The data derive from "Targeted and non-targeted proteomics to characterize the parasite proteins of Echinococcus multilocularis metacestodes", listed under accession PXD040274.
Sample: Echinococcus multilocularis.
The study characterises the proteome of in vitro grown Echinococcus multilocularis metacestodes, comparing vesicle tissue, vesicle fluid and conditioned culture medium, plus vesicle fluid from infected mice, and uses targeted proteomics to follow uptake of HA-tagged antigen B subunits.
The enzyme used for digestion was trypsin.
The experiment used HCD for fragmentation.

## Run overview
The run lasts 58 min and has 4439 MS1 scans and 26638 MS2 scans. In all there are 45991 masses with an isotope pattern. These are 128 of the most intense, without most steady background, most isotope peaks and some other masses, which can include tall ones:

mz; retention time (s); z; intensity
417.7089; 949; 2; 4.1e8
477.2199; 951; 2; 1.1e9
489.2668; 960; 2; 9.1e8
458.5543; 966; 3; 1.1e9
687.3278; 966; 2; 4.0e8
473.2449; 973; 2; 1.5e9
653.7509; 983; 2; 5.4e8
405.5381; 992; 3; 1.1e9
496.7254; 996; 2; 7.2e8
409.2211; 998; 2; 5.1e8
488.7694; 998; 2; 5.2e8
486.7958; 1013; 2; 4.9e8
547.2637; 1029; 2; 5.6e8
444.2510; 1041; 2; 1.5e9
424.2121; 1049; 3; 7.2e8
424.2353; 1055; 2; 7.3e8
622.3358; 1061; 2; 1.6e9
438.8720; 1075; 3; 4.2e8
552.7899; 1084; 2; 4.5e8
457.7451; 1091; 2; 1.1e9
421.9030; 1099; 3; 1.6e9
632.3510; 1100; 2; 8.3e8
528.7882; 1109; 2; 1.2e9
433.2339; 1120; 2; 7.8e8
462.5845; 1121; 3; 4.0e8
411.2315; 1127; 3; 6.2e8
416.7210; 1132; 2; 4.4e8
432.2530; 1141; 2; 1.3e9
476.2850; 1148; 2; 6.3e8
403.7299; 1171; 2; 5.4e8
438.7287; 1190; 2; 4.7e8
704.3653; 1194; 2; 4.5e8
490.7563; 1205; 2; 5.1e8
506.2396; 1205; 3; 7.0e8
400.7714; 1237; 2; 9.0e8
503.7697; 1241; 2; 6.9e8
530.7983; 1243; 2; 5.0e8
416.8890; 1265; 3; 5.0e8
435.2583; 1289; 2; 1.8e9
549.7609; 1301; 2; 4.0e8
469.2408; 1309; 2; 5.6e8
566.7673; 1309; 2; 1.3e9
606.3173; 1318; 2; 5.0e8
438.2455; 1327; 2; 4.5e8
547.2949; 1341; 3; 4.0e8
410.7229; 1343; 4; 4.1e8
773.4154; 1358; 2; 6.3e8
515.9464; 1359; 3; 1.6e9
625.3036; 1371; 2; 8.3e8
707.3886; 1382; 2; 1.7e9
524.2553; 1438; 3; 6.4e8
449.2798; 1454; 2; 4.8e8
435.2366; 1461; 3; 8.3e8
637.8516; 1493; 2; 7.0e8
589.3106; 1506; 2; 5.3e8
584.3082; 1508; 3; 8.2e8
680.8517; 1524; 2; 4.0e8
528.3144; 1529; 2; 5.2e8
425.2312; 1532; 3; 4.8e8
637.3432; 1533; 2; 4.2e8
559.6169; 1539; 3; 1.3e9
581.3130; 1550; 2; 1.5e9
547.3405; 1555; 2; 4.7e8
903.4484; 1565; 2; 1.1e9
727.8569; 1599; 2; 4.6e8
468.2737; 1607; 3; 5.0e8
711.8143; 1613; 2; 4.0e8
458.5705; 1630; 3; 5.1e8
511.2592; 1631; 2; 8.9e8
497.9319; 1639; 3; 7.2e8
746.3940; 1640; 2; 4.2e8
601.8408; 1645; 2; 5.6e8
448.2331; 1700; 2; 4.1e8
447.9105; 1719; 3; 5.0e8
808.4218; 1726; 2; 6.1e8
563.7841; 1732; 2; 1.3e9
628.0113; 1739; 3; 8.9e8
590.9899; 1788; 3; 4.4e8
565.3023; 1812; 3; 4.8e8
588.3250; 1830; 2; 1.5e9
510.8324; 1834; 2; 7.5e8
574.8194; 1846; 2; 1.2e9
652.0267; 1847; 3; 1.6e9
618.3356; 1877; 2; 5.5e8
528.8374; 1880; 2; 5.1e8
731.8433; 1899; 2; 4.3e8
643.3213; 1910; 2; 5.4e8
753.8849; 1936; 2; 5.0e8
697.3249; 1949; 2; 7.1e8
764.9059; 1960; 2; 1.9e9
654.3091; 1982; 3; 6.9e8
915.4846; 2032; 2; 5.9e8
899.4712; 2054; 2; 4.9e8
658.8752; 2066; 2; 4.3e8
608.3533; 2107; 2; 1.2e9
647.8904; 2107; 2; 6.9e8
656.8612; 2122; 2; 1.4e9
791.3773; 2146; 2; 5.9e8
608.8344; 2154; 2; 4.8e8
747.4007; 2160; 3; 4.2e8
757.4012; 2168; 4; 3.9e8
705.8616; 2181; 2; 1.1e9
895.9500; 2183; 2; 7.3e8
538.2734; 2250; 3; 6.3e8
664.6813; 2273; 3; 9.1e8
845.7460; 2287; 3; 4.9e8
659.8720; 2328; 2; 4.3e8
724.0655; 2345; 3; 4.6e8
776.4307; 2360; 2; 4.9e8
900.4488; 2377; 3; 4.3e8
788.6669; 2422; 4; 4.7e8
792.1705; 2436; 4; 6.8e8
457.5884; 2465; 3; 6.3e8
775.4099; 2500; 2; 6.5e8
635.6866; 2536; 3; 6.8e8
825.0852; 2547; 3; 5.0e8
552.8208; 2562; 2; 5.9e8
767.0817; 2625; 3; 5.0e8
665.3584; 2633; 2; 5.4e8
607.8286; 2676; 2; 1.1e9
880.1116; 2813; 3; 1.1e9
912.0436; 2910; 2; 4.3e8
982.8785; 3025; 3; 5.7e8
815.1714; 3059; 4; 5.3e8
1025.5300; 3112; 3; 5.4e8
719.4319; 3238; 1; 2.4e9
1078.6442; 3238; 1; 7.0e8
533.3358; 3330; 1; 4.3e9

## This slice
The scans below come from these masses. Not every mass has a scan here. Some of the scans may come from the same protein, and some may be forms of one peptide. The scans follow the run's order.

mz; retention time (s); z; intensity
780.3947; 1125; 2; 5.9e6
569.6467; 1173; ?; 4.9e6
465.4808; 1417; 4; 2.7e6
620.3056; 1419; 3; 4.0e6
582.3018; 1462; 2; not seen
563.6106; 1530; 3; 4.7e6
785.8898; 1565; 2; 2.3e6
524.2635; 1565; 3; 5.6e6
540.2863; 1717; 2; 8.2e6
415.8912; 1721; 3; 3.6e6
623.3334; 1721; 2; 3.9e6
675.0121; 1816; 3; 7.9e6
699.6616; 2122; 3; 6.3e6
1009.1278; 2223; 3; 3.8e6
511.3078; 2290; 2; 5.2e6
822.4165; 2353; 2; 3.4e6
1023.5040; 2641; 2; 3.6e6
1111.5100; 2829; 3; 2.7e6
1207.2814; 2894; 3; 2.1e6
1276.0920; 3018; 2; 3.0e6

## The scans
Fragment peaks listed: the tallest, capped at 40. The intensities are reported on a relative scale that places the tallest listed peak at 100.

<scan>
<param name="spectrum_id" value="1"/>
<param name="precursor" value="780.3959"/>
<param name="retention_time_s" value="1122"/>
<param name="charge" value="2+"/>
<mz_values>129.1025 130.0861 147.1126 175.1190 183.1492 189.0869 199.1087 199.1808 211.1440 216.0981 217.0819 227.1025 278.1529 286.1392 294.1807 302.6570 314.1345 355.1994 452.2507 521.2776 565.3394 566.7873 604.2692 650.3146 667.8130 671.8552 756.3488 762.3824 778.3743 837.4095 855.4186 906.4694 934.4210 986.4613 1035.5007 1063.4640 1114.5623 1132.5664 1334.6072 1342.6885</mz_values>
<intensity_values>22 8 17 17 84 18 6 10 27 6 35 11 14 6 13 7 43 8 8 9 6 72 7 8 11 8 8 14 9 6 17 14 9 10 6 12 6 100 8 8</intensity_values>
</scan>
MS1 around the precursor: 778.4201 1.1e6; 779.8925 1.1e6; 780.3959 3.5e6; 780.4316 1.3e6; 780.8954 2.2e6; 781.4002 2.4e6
Best hit: SEPIPEKQEGSVMK via the M+1 peak
Match confidence: 0.99
Protein: Protein disulfide-isomerase (EmuJ_001022300, A0A068YGS7)
Peak labels:
- y(1), 147.1126
- y(2), 278.1529
- y(5), 521.2776
- y(6), 650.3146
- y(7), 778.3743
- y(8), 906.4694
- y(10), 1132.5664
- y(10)^2+, 566.7873
- y(12)^2+, 671.8552
- b(2), 217.0819
- b(3), 314.1345
- y(1)-18, 129.1025
- y(1)-17, 130.0861
- y(10)-18, 1114.5623
- a(2), 189.0869
- a(3), 286.1392
- internal-PI-28, 183.1492
- internal-EP-28, 199.1087
- internal-PI, 211.1440
- internal-EP, 227.1025
- internal-PEK, 355.1994

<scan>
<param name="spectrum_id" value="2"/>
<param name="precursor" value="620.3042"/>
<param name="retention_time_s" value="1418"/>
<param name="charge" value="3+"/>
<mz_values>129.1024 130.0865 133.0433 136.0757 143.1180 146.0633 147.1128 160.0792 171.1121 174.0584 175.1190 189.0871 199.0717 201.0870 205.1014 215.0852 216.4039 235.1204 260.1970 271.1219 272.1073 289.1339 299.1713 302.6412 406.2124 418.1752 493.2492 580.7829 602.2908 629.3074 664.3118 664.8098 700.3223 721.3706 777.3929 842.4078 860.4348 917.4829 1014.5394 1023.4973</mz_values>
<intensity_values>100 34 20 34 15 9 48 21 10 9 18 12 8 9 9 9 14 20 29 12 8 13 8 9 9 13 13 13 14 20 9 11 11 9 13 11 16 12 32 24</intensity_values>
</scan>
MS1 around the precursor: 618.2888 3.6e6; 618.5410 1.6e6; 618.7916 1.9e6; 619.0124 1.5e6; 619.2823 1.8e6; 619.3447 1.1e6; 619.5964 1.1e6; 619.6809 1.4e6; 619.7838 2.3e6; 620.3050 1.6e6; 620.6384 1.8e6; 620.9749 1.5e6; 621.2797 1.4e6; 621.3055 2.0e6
Best hit: C(+57.02)KELAPHYEEAAAELK
Match confidence: 0.99
Protein: Protein disulfide-isomerase (EmuJ_001022300, A0A068YGS7)
Peak labels:
- y(1), 147.1128
- y(2), 260.1970
- y(8), 860.4348
- y(9), 1023.4973
- y(10)^2+, 580.7829
- y(11)^2+, 629.3074
- y(13)^2+, 721.3706
- b(2), 289.1339
- b(3), 418.1752
- b(5), 602.2908
- b(11)^2+, 664.8098
- b(12)^2+, 700.3223
- y(1)-18, 129.1024
- y(1)-17, 130.0865
- b(2)-18, 271.1219
- b(2)-17, 272.1073
- a(1), 133.0433
- internal-EA, 201.0870
- internal-PH, 235.1204
- Imm-Y, 136.0757

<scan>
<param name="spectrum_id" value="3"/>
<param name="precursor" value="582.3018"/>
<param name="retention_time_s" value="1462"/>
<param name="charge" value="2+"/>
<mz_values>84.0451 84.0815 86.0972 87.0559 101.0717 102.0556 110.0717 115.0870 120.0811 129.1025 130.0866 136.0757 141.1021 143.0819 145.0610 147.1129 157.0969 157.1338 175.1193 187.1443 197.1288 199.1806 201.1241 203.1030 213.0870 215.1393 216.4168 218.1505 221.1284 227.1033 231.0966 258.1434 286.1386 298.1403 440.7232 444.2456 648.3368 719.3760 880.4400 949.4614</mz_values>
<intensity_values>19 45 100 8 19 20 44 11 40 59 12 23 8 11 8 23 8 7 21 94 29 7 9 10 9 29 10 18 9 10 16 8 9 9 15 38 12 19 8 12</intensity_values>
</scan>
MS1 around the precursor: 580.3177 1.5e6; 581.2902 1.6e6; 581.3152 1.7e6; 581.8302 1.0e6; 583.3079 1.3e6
Best hit: TLTEAGFPEAK
Match confidence: 0.99
Protein: Exocyst complex component 8 (EmuJ_000902400, A0A068YGA8)
Peak labels:
- y(1), 147.1129
- y(2), 218.1505
- y(4), 444.2456
- y(6), 648.3368
- y(7), 719.3760
- y(9), 949.4614
- b(2), 215.1393
- y(1)-18, 129.1025
- y(1)-17, 130.0866
- y(2)-17, 201.1241
- b(2)-18, 197.1288
- a(2), 187.1443
- internal-TE-28, 203.1030
- internal-TE-18, 213.0870
- internal-PE, 227.1033
- internal-TE, 231.0966
- internal-PEA, 298.1403
- Imm-E-18, 84.0451
- Imm-K-17, 84.0815
- Imm-L/I, 86.0972
- Imm-E, 102.0556
- Imm-F, 120.0811

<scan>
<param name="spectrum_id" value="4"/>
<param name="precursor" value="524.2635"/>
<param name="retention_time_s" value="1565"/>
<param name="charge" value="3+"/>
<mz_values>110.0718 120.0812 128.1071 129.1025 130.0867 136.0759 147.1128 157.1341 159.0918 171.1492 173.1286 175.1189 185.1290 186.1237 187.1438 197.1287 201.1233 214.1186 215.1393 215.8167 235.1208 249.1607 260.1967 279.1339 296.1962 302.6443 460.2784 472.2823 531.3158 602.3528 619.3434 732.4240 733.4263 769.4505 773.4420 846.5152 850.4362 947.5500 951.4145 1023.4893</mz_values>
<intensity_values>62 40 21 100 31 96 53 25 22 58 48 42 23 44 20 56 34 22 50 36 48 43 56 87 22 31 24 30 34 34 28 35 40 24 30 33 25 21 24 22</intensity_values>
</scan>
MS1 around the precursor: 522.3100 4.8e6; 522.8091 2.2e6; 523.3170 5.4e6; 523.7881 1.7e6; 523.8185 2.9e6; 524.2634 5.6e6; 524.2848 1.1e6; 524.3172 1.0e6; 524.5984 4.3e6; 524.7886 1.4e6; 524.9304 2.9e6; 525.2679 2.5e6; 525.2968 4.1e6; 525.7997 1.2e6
Relative to scan 2, this peptide measures about 288.12 Da lighter. Recurring here: that scan's y(1), y(2) and y(9).
Best hit: ELAPHYEEAAAELK
Match confidence: 0.90
Protein: Protein disulfide-isomerase (EmuJ_001022300, A0A068YGS7)
Peak labels:
- y(1), 147.1128
- y(2), 260.1967
- y(4), 460.2784
- y(5), 531.3158
- y(6), 602.3528
- y(9), 1023.4893
- y(1)-18, 129.1025
- y(1)-17, 130.0867
- b(8)-18, 951.4145
- a(2), 215.1393
- internal-AAA, 214.1186
- Imm-H, 110.0718
- Imm-Y, 136.0759

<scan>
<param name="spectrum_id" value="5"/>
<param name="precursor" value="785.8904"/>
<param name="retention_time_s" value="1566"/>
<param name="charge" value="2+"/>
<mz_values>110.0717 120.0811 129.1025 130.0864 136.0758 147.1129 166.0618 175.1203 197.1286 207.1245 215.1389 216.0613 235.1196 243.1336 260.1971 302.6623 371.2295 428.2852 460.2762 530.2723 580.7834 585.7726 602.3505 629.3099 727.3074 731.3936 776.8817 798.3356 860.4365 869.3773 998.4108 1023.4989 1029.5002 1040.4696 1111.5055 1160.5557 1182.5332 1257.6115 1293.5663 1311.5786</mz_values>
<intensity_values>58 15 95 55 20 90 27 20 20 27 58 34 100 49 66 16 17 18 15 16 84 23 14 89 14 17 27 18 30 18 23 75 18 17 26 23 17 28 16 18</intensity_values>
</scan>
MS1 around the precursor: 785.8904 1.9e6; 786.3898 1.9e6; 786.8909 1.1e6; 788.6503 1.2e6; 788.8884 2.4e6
The same neutral mass as scan 4, in a different charge state and at about the same time. Shared peaks include that scan's y(1), y(2), y(4), y(6) and y(9).
Best hit: ELAPHYEEAAAELK
Match confidence: 0.99
Protein: Protein disulfide-isomerase (EmuJ_001022300, A0A068YGS7)
Peak labels:
- y(1), 147.1129
- y(2), 260.1971
- y(4), 460.2762
- y(6), 602.3505
- y(7), 731.3936
- y(8), 860.4365
- y(9), 1023.4989
- y(10), 1160.5557
- y(10)^2+, 580.7834
- y(11), 1257.6115
- y(11)^2+, 629.3099
- b(2), 243.1336
- b(9), 1040.4696
- b(10), 1111.5055
- b(11), 1182.5332
- b(12), 1311.5786
- y(1)-18, 129.1025
- y(1)-17, 130.0864
- y(3)-18, 371.2295
- b(5)-18, 530.2723
- b(12)-18, 1293.5663
- a(2), 215.1389
- precursor-18^2+, 776.8817
- internal-PH-28, 207.1245
- internal-PH, 235.1196
- internal-PHYEEA, 727.3074
- Imm-H, 110.0717
- Imm-Y, 136.0758

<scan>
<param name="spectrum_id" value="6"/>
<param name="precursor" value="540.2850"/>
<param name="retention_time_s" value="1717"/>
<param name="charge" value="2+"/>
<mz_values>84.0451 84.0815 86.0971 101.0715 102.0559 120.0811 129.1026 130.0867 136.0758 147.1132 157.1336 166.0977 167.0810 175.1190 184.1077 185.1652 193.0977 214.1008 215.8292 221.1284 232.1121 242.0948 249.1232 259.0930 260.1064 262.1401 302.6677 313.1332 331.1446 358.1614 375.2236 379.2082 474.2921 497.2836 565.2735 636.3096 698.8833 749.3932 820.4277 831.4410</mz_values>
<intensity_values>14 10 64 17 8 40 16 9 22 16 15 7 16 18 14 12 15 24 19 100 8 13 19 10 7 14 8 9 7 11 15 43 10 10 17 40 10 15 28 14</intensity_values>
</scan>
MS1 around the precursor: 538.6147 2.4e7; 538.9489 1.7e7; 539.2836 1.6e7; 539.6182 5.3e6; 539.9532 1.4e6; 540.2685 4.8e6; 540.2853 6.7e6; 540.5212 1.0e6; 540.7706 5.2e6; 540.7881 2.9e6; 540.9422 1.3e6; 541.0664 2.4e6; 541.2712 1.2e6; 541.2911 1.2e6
Best hit: TFEEVVLDK
Match confidence: 0.99
Protein: Protein disulfide-isomerase (EmuJ_001022300, A0A068YGS7)
Peak labels:
- y(1), 147.1132
- y(2), 262.1401
- y(3), 375.2236
- y(4), 474.2921
- y(7), 831.4410
- b(2), 249.1232
- y(1)-18, 129.1026
- y(1)-17, 130.0867
- a(2), 221.1284
- internal-EEV, 358.1614
- Imm-E-18, 84.0451
- Imm-K-17, 84.0815
- Imm-L/I, 86.0971
- Imm-E, 102.0559
- Imm-F, 120.0811

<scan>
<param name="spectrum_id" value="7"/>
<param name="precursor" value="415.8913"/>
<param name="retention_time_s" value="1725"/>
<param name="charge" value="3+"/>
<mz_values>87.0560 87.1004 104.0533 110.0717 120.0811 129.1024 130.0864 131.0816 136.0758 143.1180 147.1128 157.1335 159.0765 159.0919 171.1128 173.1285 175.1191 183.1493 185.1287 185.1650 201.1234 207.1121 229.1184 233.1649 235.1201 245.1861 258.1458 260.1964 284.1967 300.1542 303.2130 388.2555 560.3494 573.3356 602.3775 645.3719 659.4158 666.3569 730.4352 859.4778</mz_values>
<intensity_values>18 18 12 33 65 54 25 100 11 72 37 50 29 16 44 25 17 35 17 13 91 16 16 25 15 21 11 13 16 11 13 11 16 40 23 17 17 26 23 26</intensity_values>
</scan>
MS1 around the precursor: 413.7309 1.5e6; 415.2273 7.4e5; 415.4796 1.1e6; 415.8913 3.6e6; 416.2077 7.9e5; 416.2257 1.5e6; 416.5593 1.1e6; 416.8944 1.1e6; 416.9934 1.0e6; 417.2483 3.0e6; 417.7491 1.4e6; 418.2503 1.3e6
Best hit: SADIEQWIRK
Match confidence: 0.99
Protein: Protein disulfide-isomerase (EmuJ_001022300, A0A068YGS7)
Peak labels:
- y(1), 147.1128
- y(2), 303.2130
- y(4), 602.3775
- y(5), 730.4352
- y(6), 859.4778
- b(2), 159.0765
- y(1)-18, 129.1024
- y(1)-17, 130.0864
- a(2), 131.0816
- internal-ADI, 300.1542
- Imm-W, 159.0919

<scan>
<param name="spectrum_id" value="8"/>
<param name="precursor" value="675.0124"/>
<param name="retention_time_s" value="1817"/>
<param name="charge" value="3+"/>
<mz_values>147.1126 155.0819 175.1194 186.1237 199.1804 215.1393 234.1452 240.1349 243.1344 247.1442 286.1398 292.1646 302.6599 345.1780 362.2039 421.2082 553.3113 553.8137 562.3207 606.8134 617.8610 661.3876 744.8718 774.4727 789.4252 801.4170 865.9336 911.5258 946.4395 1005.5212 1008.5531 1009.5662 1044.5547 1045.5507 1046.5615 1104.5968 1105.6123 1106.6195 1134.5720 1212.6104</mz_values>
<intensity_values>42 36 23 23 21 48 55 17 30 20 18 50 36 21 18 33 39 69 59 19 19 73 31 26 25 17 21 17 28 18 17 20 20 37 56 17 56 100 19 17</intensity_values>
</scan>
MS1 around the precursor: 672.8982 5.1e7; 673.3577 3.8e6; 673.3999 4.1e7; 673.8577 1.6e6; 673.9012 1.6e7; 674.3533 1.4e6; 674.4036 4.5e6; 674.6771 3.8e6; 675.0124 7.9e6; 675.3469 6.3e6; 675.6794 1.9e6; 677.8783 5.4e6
Best hit: YKELFEGEDHIVSLQSK via the M+1 peak
Match confidence: 0.99
Protein: Protein disulfide-isomerase (EmuJ_001022300, A0A068YGS7)
Peak labels:
- y(1), 147.1126
- y(2), 234.1452
- y(3), 362.2039
- y(5), 562.3207
- y(6), 661.3876
- y(7), 774.4727
- y(8), 911.5258
- y(11), 1212.6104
- y(11)^2+, 606.8134
- y(13)^2+, 744.8718
- y(14)^2+, 801.4170
- y(15)^2+, 865.9336
- b(2), 292.1646
- b(3), 421.2082
- y(3)-17, 345.1780
- y(9)-18, 1008.5531

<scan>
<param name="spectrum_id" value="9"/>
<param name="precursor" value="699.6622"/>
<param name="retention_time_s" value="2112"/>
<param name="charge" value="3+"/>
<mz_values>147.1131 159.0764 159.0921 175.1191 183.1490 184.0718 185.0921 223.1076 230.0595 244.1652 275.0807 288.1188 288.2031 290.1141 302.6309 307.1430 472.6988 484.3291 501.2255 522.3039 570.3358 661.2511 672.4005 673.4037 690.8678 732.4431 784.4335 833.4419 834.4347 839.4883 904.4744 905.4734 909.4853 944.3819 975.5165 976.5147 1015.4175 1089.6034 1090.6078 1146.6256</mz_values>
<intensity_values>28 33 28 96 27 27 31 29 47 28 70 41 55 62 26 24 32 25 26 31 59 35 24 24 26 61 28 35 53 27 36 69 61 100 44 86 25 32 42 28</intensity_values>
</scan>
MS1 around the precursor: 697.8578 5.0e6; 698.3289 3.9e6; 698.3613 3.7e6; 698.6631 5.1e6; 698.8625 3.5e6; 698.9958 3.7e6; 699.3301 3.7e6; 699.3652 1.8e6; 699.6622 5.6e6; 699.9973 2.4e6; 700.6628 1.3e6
Best hit: SKDVLVEFYAPWC(+57.02)GHC(+57.02)K via the M+1 peak
Match confidence: 0.85
Protein: Protein disulfide-isomerase (EmuJ_001022300, A0A068YGS7)
Peak labels:
- y(1), 147.1131
- y(2), 307.1430
- y(4), 501.2255
- y(5), 661.2511
- y(7), 944.3819
- y(7)^2+, 472.6988
- y(8), 1015.4175
- y(2)-17, 290.1141
- Imm-W, 159.0921

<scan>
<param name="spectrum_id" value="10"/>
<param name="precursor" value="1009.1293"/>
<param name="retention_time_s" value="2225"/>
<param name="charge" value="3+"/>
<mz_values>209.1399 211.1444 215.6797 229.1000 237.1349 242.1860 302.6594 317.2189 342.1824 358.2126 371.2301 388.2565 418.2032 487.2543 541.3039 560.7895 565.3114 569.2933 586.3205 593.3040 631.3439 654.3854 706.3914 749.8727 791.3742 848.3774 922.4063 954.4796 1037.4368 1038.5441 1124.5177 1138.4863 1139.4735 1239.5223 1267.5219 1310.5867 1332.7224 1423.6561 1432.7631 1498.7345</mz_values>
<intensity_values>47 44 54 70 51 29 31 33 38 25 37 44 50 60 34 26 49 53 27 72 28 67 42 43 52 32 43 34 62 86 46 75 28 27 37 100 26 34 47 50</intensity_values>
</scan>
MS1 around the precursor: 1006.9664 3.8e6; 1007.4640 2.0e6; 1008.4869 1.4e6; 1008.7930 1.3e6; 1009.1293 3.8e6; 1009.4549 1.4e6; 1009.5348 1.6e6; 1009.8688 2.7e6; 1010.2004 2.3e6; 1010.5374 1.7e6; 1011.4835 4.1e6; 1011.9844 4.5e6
Best hit: IKEPSVPLFEVNC(+57.02)DEETDMC(+57.02)NEAGIK via the M+1 peak
Match confidence: 0.90
Protein: Protein disulfide-isomerase (EmuJ_001022300, A0A068YGS7)
Peak labels:
- y(3), 317.2189
- y(4), 388.2565
- y(6), 631.3439
- y(7), 791.3742
- y(8), 922.4063
- y(9), 1037.4368
- y(10), 1138.4863
- y(11), 1267.5219
- b(2), 242.1860
- b(3), 371.2301
- b(6), 654.3854
- internal-PLF, 358.2126
- internal-PLFE, 487.2543
- internal-PLFEV, 586.3205

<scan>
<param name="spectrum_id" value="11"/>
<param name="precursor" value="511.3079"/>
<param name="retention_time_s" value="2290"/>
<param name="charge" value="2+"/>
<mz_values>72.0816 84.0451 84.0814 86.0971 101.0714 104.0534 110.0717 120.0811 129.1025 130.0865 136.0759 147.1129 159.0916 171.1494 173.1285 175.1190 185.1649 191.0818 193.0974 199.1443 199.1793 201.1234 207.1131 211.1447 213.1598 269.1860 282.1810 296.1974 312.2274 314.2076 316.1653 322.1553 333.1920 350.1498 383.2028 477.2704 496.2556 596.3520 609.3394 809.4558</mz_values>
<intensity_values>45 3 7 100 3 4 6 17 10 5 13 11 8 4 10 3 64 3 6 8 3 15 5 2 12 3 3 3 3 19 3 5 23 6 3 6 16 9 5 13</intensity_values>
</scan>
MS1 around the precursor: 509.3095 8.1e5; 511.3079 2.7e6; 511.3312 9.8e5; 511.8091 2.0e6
Best hit: VISLIYWK
Match confidence: 0.99
Protein: Reticulon-like protein (EmuJ_000685500, A0A068Y3K2)
Peak labels:
- y(1), 147.1129
- y(2), 333.1920
- y(3), 496.2556
- y(4), 609.3394
- y(6), 809.4558
- b(2), 213.1598
- y(1)-18, 129.1025
- y(1)-17, 130.0865
- y(2)-17, 316.1653
- b(3)-18, 282.1810
- a(2), 185.1649
- internal-IS-28, 173.1285
- internal-IS, 201.1234
- internal-ISL-18, 296.1974
- internal-ISL, 314.2076
- internal-YW-28, 322.1553
- internal-YW, 350.1498
- internal-SLIY, 477.2704
- Imm-V, 72.0816
- Imm-K-17, 84.0814
- Imm-L/I, 86.0971
- Imm-Y, 136.0759
- Imm-W, 159.0916

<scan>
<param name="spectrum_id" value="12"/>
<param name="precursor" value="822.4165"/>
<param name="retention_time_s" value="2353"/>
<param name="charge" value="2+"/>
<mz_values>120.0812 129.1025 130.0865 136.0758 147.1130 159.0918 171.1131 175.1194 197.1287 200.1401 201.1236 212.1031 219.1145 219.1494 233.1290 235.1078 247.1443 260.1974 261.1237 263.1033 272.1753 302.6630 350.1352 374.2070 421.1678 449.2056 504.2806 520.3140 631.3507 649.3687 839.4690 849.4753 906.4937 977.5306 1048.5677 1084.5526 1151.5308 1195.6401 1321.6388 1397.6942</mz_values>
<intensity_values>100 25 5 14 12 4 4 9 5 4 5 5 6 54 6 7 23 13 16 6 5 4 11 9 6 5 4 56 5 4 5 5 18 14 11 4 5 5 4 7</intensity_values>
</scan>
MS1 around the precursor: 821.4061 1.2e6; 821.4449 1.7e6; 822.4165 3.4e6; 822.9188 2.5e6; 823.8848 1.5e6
Best hit: FVSDFAAGSLEPYIK
Match confidence: 0.99
Protein: Protein disulfide-isomerase (EmuJ_001022300, A0A068YGS7)
Peak labels:
- y(1), 147.1130
- y(2), 260.1974
- y(4), 520.3140
- y(7), 849.4753
- y(8), 906.4937
- y(9), 977.5306
- y(10), 1048.5677
- y(11), 1195.6401
- y(13), 1397.6942
- b(2), 247.1443
- b(4), 449.2056
- y(1)-18, 129.1025
- y(1)-17, 130.0865
- y(5)-18, 631.3507
- a(2), 219.1494
- internal-SL, 201.1236
- internal-FA, 219.1145
- internal-PY-28, 233.1290
- internal-DF-28, 235.1078
- internal-PY, 261.1237
- internal-DF, 263.1033
- internal-SDF, 350.1352
- internal-PYI, 374.2070
- Imm-F, 120.0812
- Imm-Y, 136.0758

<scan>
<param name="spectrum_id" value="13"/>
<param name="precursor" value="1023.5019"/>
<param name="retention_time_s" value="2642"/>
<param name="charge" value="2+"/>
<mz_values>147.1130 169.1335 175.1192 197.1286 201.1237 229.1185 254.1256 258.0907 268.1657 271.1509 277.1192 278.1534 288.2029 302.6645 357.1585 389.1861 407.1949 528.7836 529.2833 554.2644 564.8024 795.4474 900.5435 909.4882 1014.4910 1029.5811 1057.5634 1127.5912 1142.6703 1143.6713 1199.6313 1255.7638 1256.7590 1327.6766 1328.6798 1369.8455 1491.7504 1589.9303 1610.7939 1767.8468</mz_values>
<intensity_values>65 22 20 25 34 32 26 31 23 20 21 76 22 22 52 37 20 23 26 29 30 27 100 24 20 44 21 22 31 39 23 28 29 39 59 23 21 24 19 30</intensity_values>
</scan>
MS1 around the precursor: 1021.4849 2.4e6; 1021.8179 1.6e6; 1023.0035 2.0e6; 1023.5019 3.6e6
Best hit: no peptide assigned

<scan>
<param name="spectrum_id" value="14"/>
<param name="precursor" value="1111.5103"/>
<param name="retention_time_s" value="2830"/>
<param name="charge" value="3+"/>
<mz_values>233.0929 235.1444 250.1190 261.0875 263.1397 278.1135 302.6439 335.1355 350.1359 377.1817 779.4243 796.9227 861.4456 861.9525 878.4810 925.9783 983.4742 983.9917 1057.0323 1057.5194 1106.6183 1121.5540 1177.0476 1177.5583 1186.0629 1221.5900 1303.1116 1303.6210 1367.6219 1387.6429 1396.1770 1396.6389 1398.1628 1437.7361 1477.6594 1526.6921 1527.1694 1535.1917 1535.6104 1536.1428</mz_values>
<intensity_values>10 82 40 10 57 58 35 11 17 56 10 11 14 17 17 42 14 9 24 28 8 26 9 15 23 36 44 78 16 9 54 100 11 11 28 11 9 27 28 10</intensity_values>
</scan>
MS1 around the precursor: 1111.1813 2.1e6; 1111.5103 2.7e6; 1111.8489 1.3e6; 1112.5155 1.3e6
Best hit: VYN(+0.98)YGEYAEEFDEERTTENIVNFMVLR via the M+1 peak
Match confidence: 0.55
Alternatives: VYNYGEYAEEFDEERTTENIVNFMVLR via the M+2 peak [0.35]
Protein: Protein disulfide-isomerase (EmuJ_001022300, A0A068YGS7)
Peak labels, taking the likeliest candidate:
- y(6), 779.4243
- y(7), 878.4810
- y(13)^2+, 796.9227
- y(14)^2+, 861.4456
- y(15)^2+, 925.9783
- y(16)^2+, 983.4742
- y(17)^2+, 1057.0323
- y(18)^2+, 1121.5540
- y(19)^2+, 1186.0629
- y(20)^2+, 1221.5900
- y(21)^2+, 1303.1116
- y(22)^2+, 1367.6219
- y(24)^2+, 1477.6594
- y(25)^2+, 1535.1917
- b(2), 263.1397
- y(19)-18^2+, 1177.0476
- y(19)-17^2+, 1177.5583
- y(23)-17^2+, 1387.6429
- y(25)-17^2+, 1526.6921
- a(2), 235.1444
- internal-YGE, 350.1359
- y(14)^2+ isotope, 861.9525
- y(21)^2+ isotope, 1303.6210

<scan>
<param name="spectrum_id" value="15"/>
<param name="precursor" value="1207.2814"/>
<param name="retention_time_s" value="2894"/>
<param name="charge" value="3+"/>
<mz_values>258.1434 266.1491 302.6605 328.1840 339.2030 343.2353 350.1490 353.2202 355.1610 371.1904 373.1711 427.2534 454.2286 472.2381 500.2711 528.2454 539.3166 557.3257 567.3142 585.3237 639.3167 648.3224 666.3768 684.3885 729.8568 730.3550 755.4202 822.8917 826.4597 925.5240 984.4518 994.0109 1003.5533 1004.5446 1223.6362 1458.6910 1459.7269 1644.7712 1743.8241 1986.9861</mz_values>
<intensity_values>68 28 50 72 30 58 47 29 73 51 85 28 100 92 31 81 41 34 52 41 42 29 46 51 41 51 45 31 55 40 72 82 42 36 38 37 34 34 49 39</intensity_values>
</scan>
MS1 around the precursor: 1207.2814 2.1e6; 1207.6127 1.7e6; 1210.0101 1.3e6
Best hit: EKDVIVAAVDATANSFPPAFDVHGYPTIYWVPK via the M+2 peak
Match confidence: 0.60
Alternatives: EKDVIVAAVDATAN(+0.98)SFPPAFDVHGYPTIYWVPK via the M+1 peak [0.30]
Protein: Protein disulfide-isomerase (EmuJ_001022300, A0A068YGS7)
Peak labels, taking the likeliest candidate:
- y(3), 343.2353
- y(8), 1003.5533
- y(10), 1223.6362
- y(17), 1986.9861
- y(17)^2+, 994.0109
- b(2), 258.1434
- b(3), 373.1711
- b(4), 472.2381
- b(5), 585.3237
- b(6), 684.3885
- b(7), 755.4202
- b(8), 826.4597
- b(9), 925.5240
- y(27)-18^2+, 1458.6910
- b(3)-18, 355.1610
- b(4)-18, 454.2286
- b(5)-18, 567.3142
- b(6)-18, 666.3768
- a(5), 557.3257
- internal-PPA, 266.1491
- internal-DVI, 328.1840
- internal-YW, 350.1490
- internal-DVIV, 427.2534
- internal-PPAFD, 528.2454

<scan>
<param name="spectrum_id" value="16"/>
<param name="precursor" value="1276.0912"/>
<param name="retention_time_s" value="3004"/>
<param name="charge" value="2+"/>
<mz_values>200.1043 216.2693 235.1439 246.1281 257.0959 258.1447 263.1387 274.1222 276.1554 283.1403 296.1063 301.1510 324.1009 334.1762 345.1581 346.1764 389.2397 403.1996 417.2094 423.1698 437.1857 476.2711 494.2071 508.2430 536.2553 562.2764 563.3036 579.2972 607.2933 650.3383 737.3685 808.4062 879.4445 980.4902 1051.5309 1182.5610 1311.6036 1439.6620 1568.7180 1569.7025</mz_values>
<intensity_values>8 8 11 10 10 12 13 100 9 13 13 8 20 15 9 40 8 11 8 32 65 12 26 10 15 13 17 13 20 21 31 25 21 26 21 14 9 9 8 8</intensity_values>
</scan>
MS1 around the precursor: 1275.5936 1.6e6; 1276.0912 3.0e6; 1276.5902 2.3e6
Best hit: unassigned

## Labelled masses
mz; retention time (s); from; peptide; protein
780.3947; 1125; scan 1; SEPIPEKQEGSVMK via the M+1 peak; Protein disulfide-isomerase (A0A068YGS7)
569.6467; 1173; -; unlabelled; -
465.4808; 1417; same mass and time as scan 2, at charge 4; C(+57.02)KELAPHYEEAAAELK; Protein disulfide-isomerase (A0A068YGS7)
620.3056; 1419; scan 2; C(+57.02)KELAPHYEEAAAELK; Protein disulfide-isomerase (A0A068YGS7)
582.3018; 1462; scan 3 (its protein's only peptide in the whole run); TLTEAGFPEAK; Exocyst complex component 8 (A0A068YGA8) (rests on one peptide)
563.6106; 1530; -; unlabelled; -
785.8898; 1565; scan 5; ELAPHYEEAAAELK; Protein disulfide-isomerase (A0A068YGS7)
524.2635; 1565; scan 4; ELAPHYEEAAAELK; Protein disulfide-isomerase (A0A068YGS7)
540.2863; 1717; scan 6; TFEEVVLDK; Protein disulfide-isomerase (A0A068YGS7)
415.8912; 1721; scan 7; SADIEQWIRK; Protein disulfide-isomerase (A0A068YGS7)
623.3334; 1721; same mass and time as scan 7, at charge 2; SADIEQWIRK; Protein disulfide-isomerase (A0A068YGS7)
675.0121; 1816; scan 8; YKELFEGEDHIVSLQSK via the M+1 peak; Protein disulfide-isomerase (A0A068YGS7)
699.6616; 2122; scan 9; SKDVLVEFYAPWC(+57.02)GHC(+57.02)K via the M+1 peak; Protein disulfide-isomerase (A0A068YGS7)
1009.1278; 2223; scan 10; IKEPSVPLFEVNC(+57.02)DEETDMC(+57.02)NEAGIK via the M+1 peak; Protein disulfide-isomerase (A0A068YGS7)
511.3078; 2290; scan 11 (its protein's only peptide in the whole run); VISLIYWK; Reticulon-like protein (A0A068Y3K2) (rests on one peptide)
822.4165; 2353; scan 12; FVSDFAAGSLEPYIK; Protein disulfide-isomerase (A0A068YGS7)
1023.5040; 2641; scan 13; unlabelled; -
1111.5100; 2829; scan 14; VYN(+0.98)YGEYAEEFDEERTTENIVNFMVLR via the M+1 peak (uncertain); Protein disulfide-isomerase (A0A068YGS7)
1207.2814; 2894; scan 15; EKDVIVAAVDATANSFPPAFDVHGYPTIYWVPK via the M+2 peak (uncertain); Protein disulfide-isomerase (A0A068YGS7)
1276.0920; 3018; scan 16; unlabelled; -

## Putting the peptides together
- Scans 1, 2, 4, 5, 6, 7, 8, 9, 10, 12, 14 and 15: 11 peptides of Protein disulfide-isomerase (EmuJ_001022300, A0A068YGS7). These scans cover residues 284-325, 332-358, 372-388, 450-459, 566-594, 599-624 and 640-672 of its 716 residues.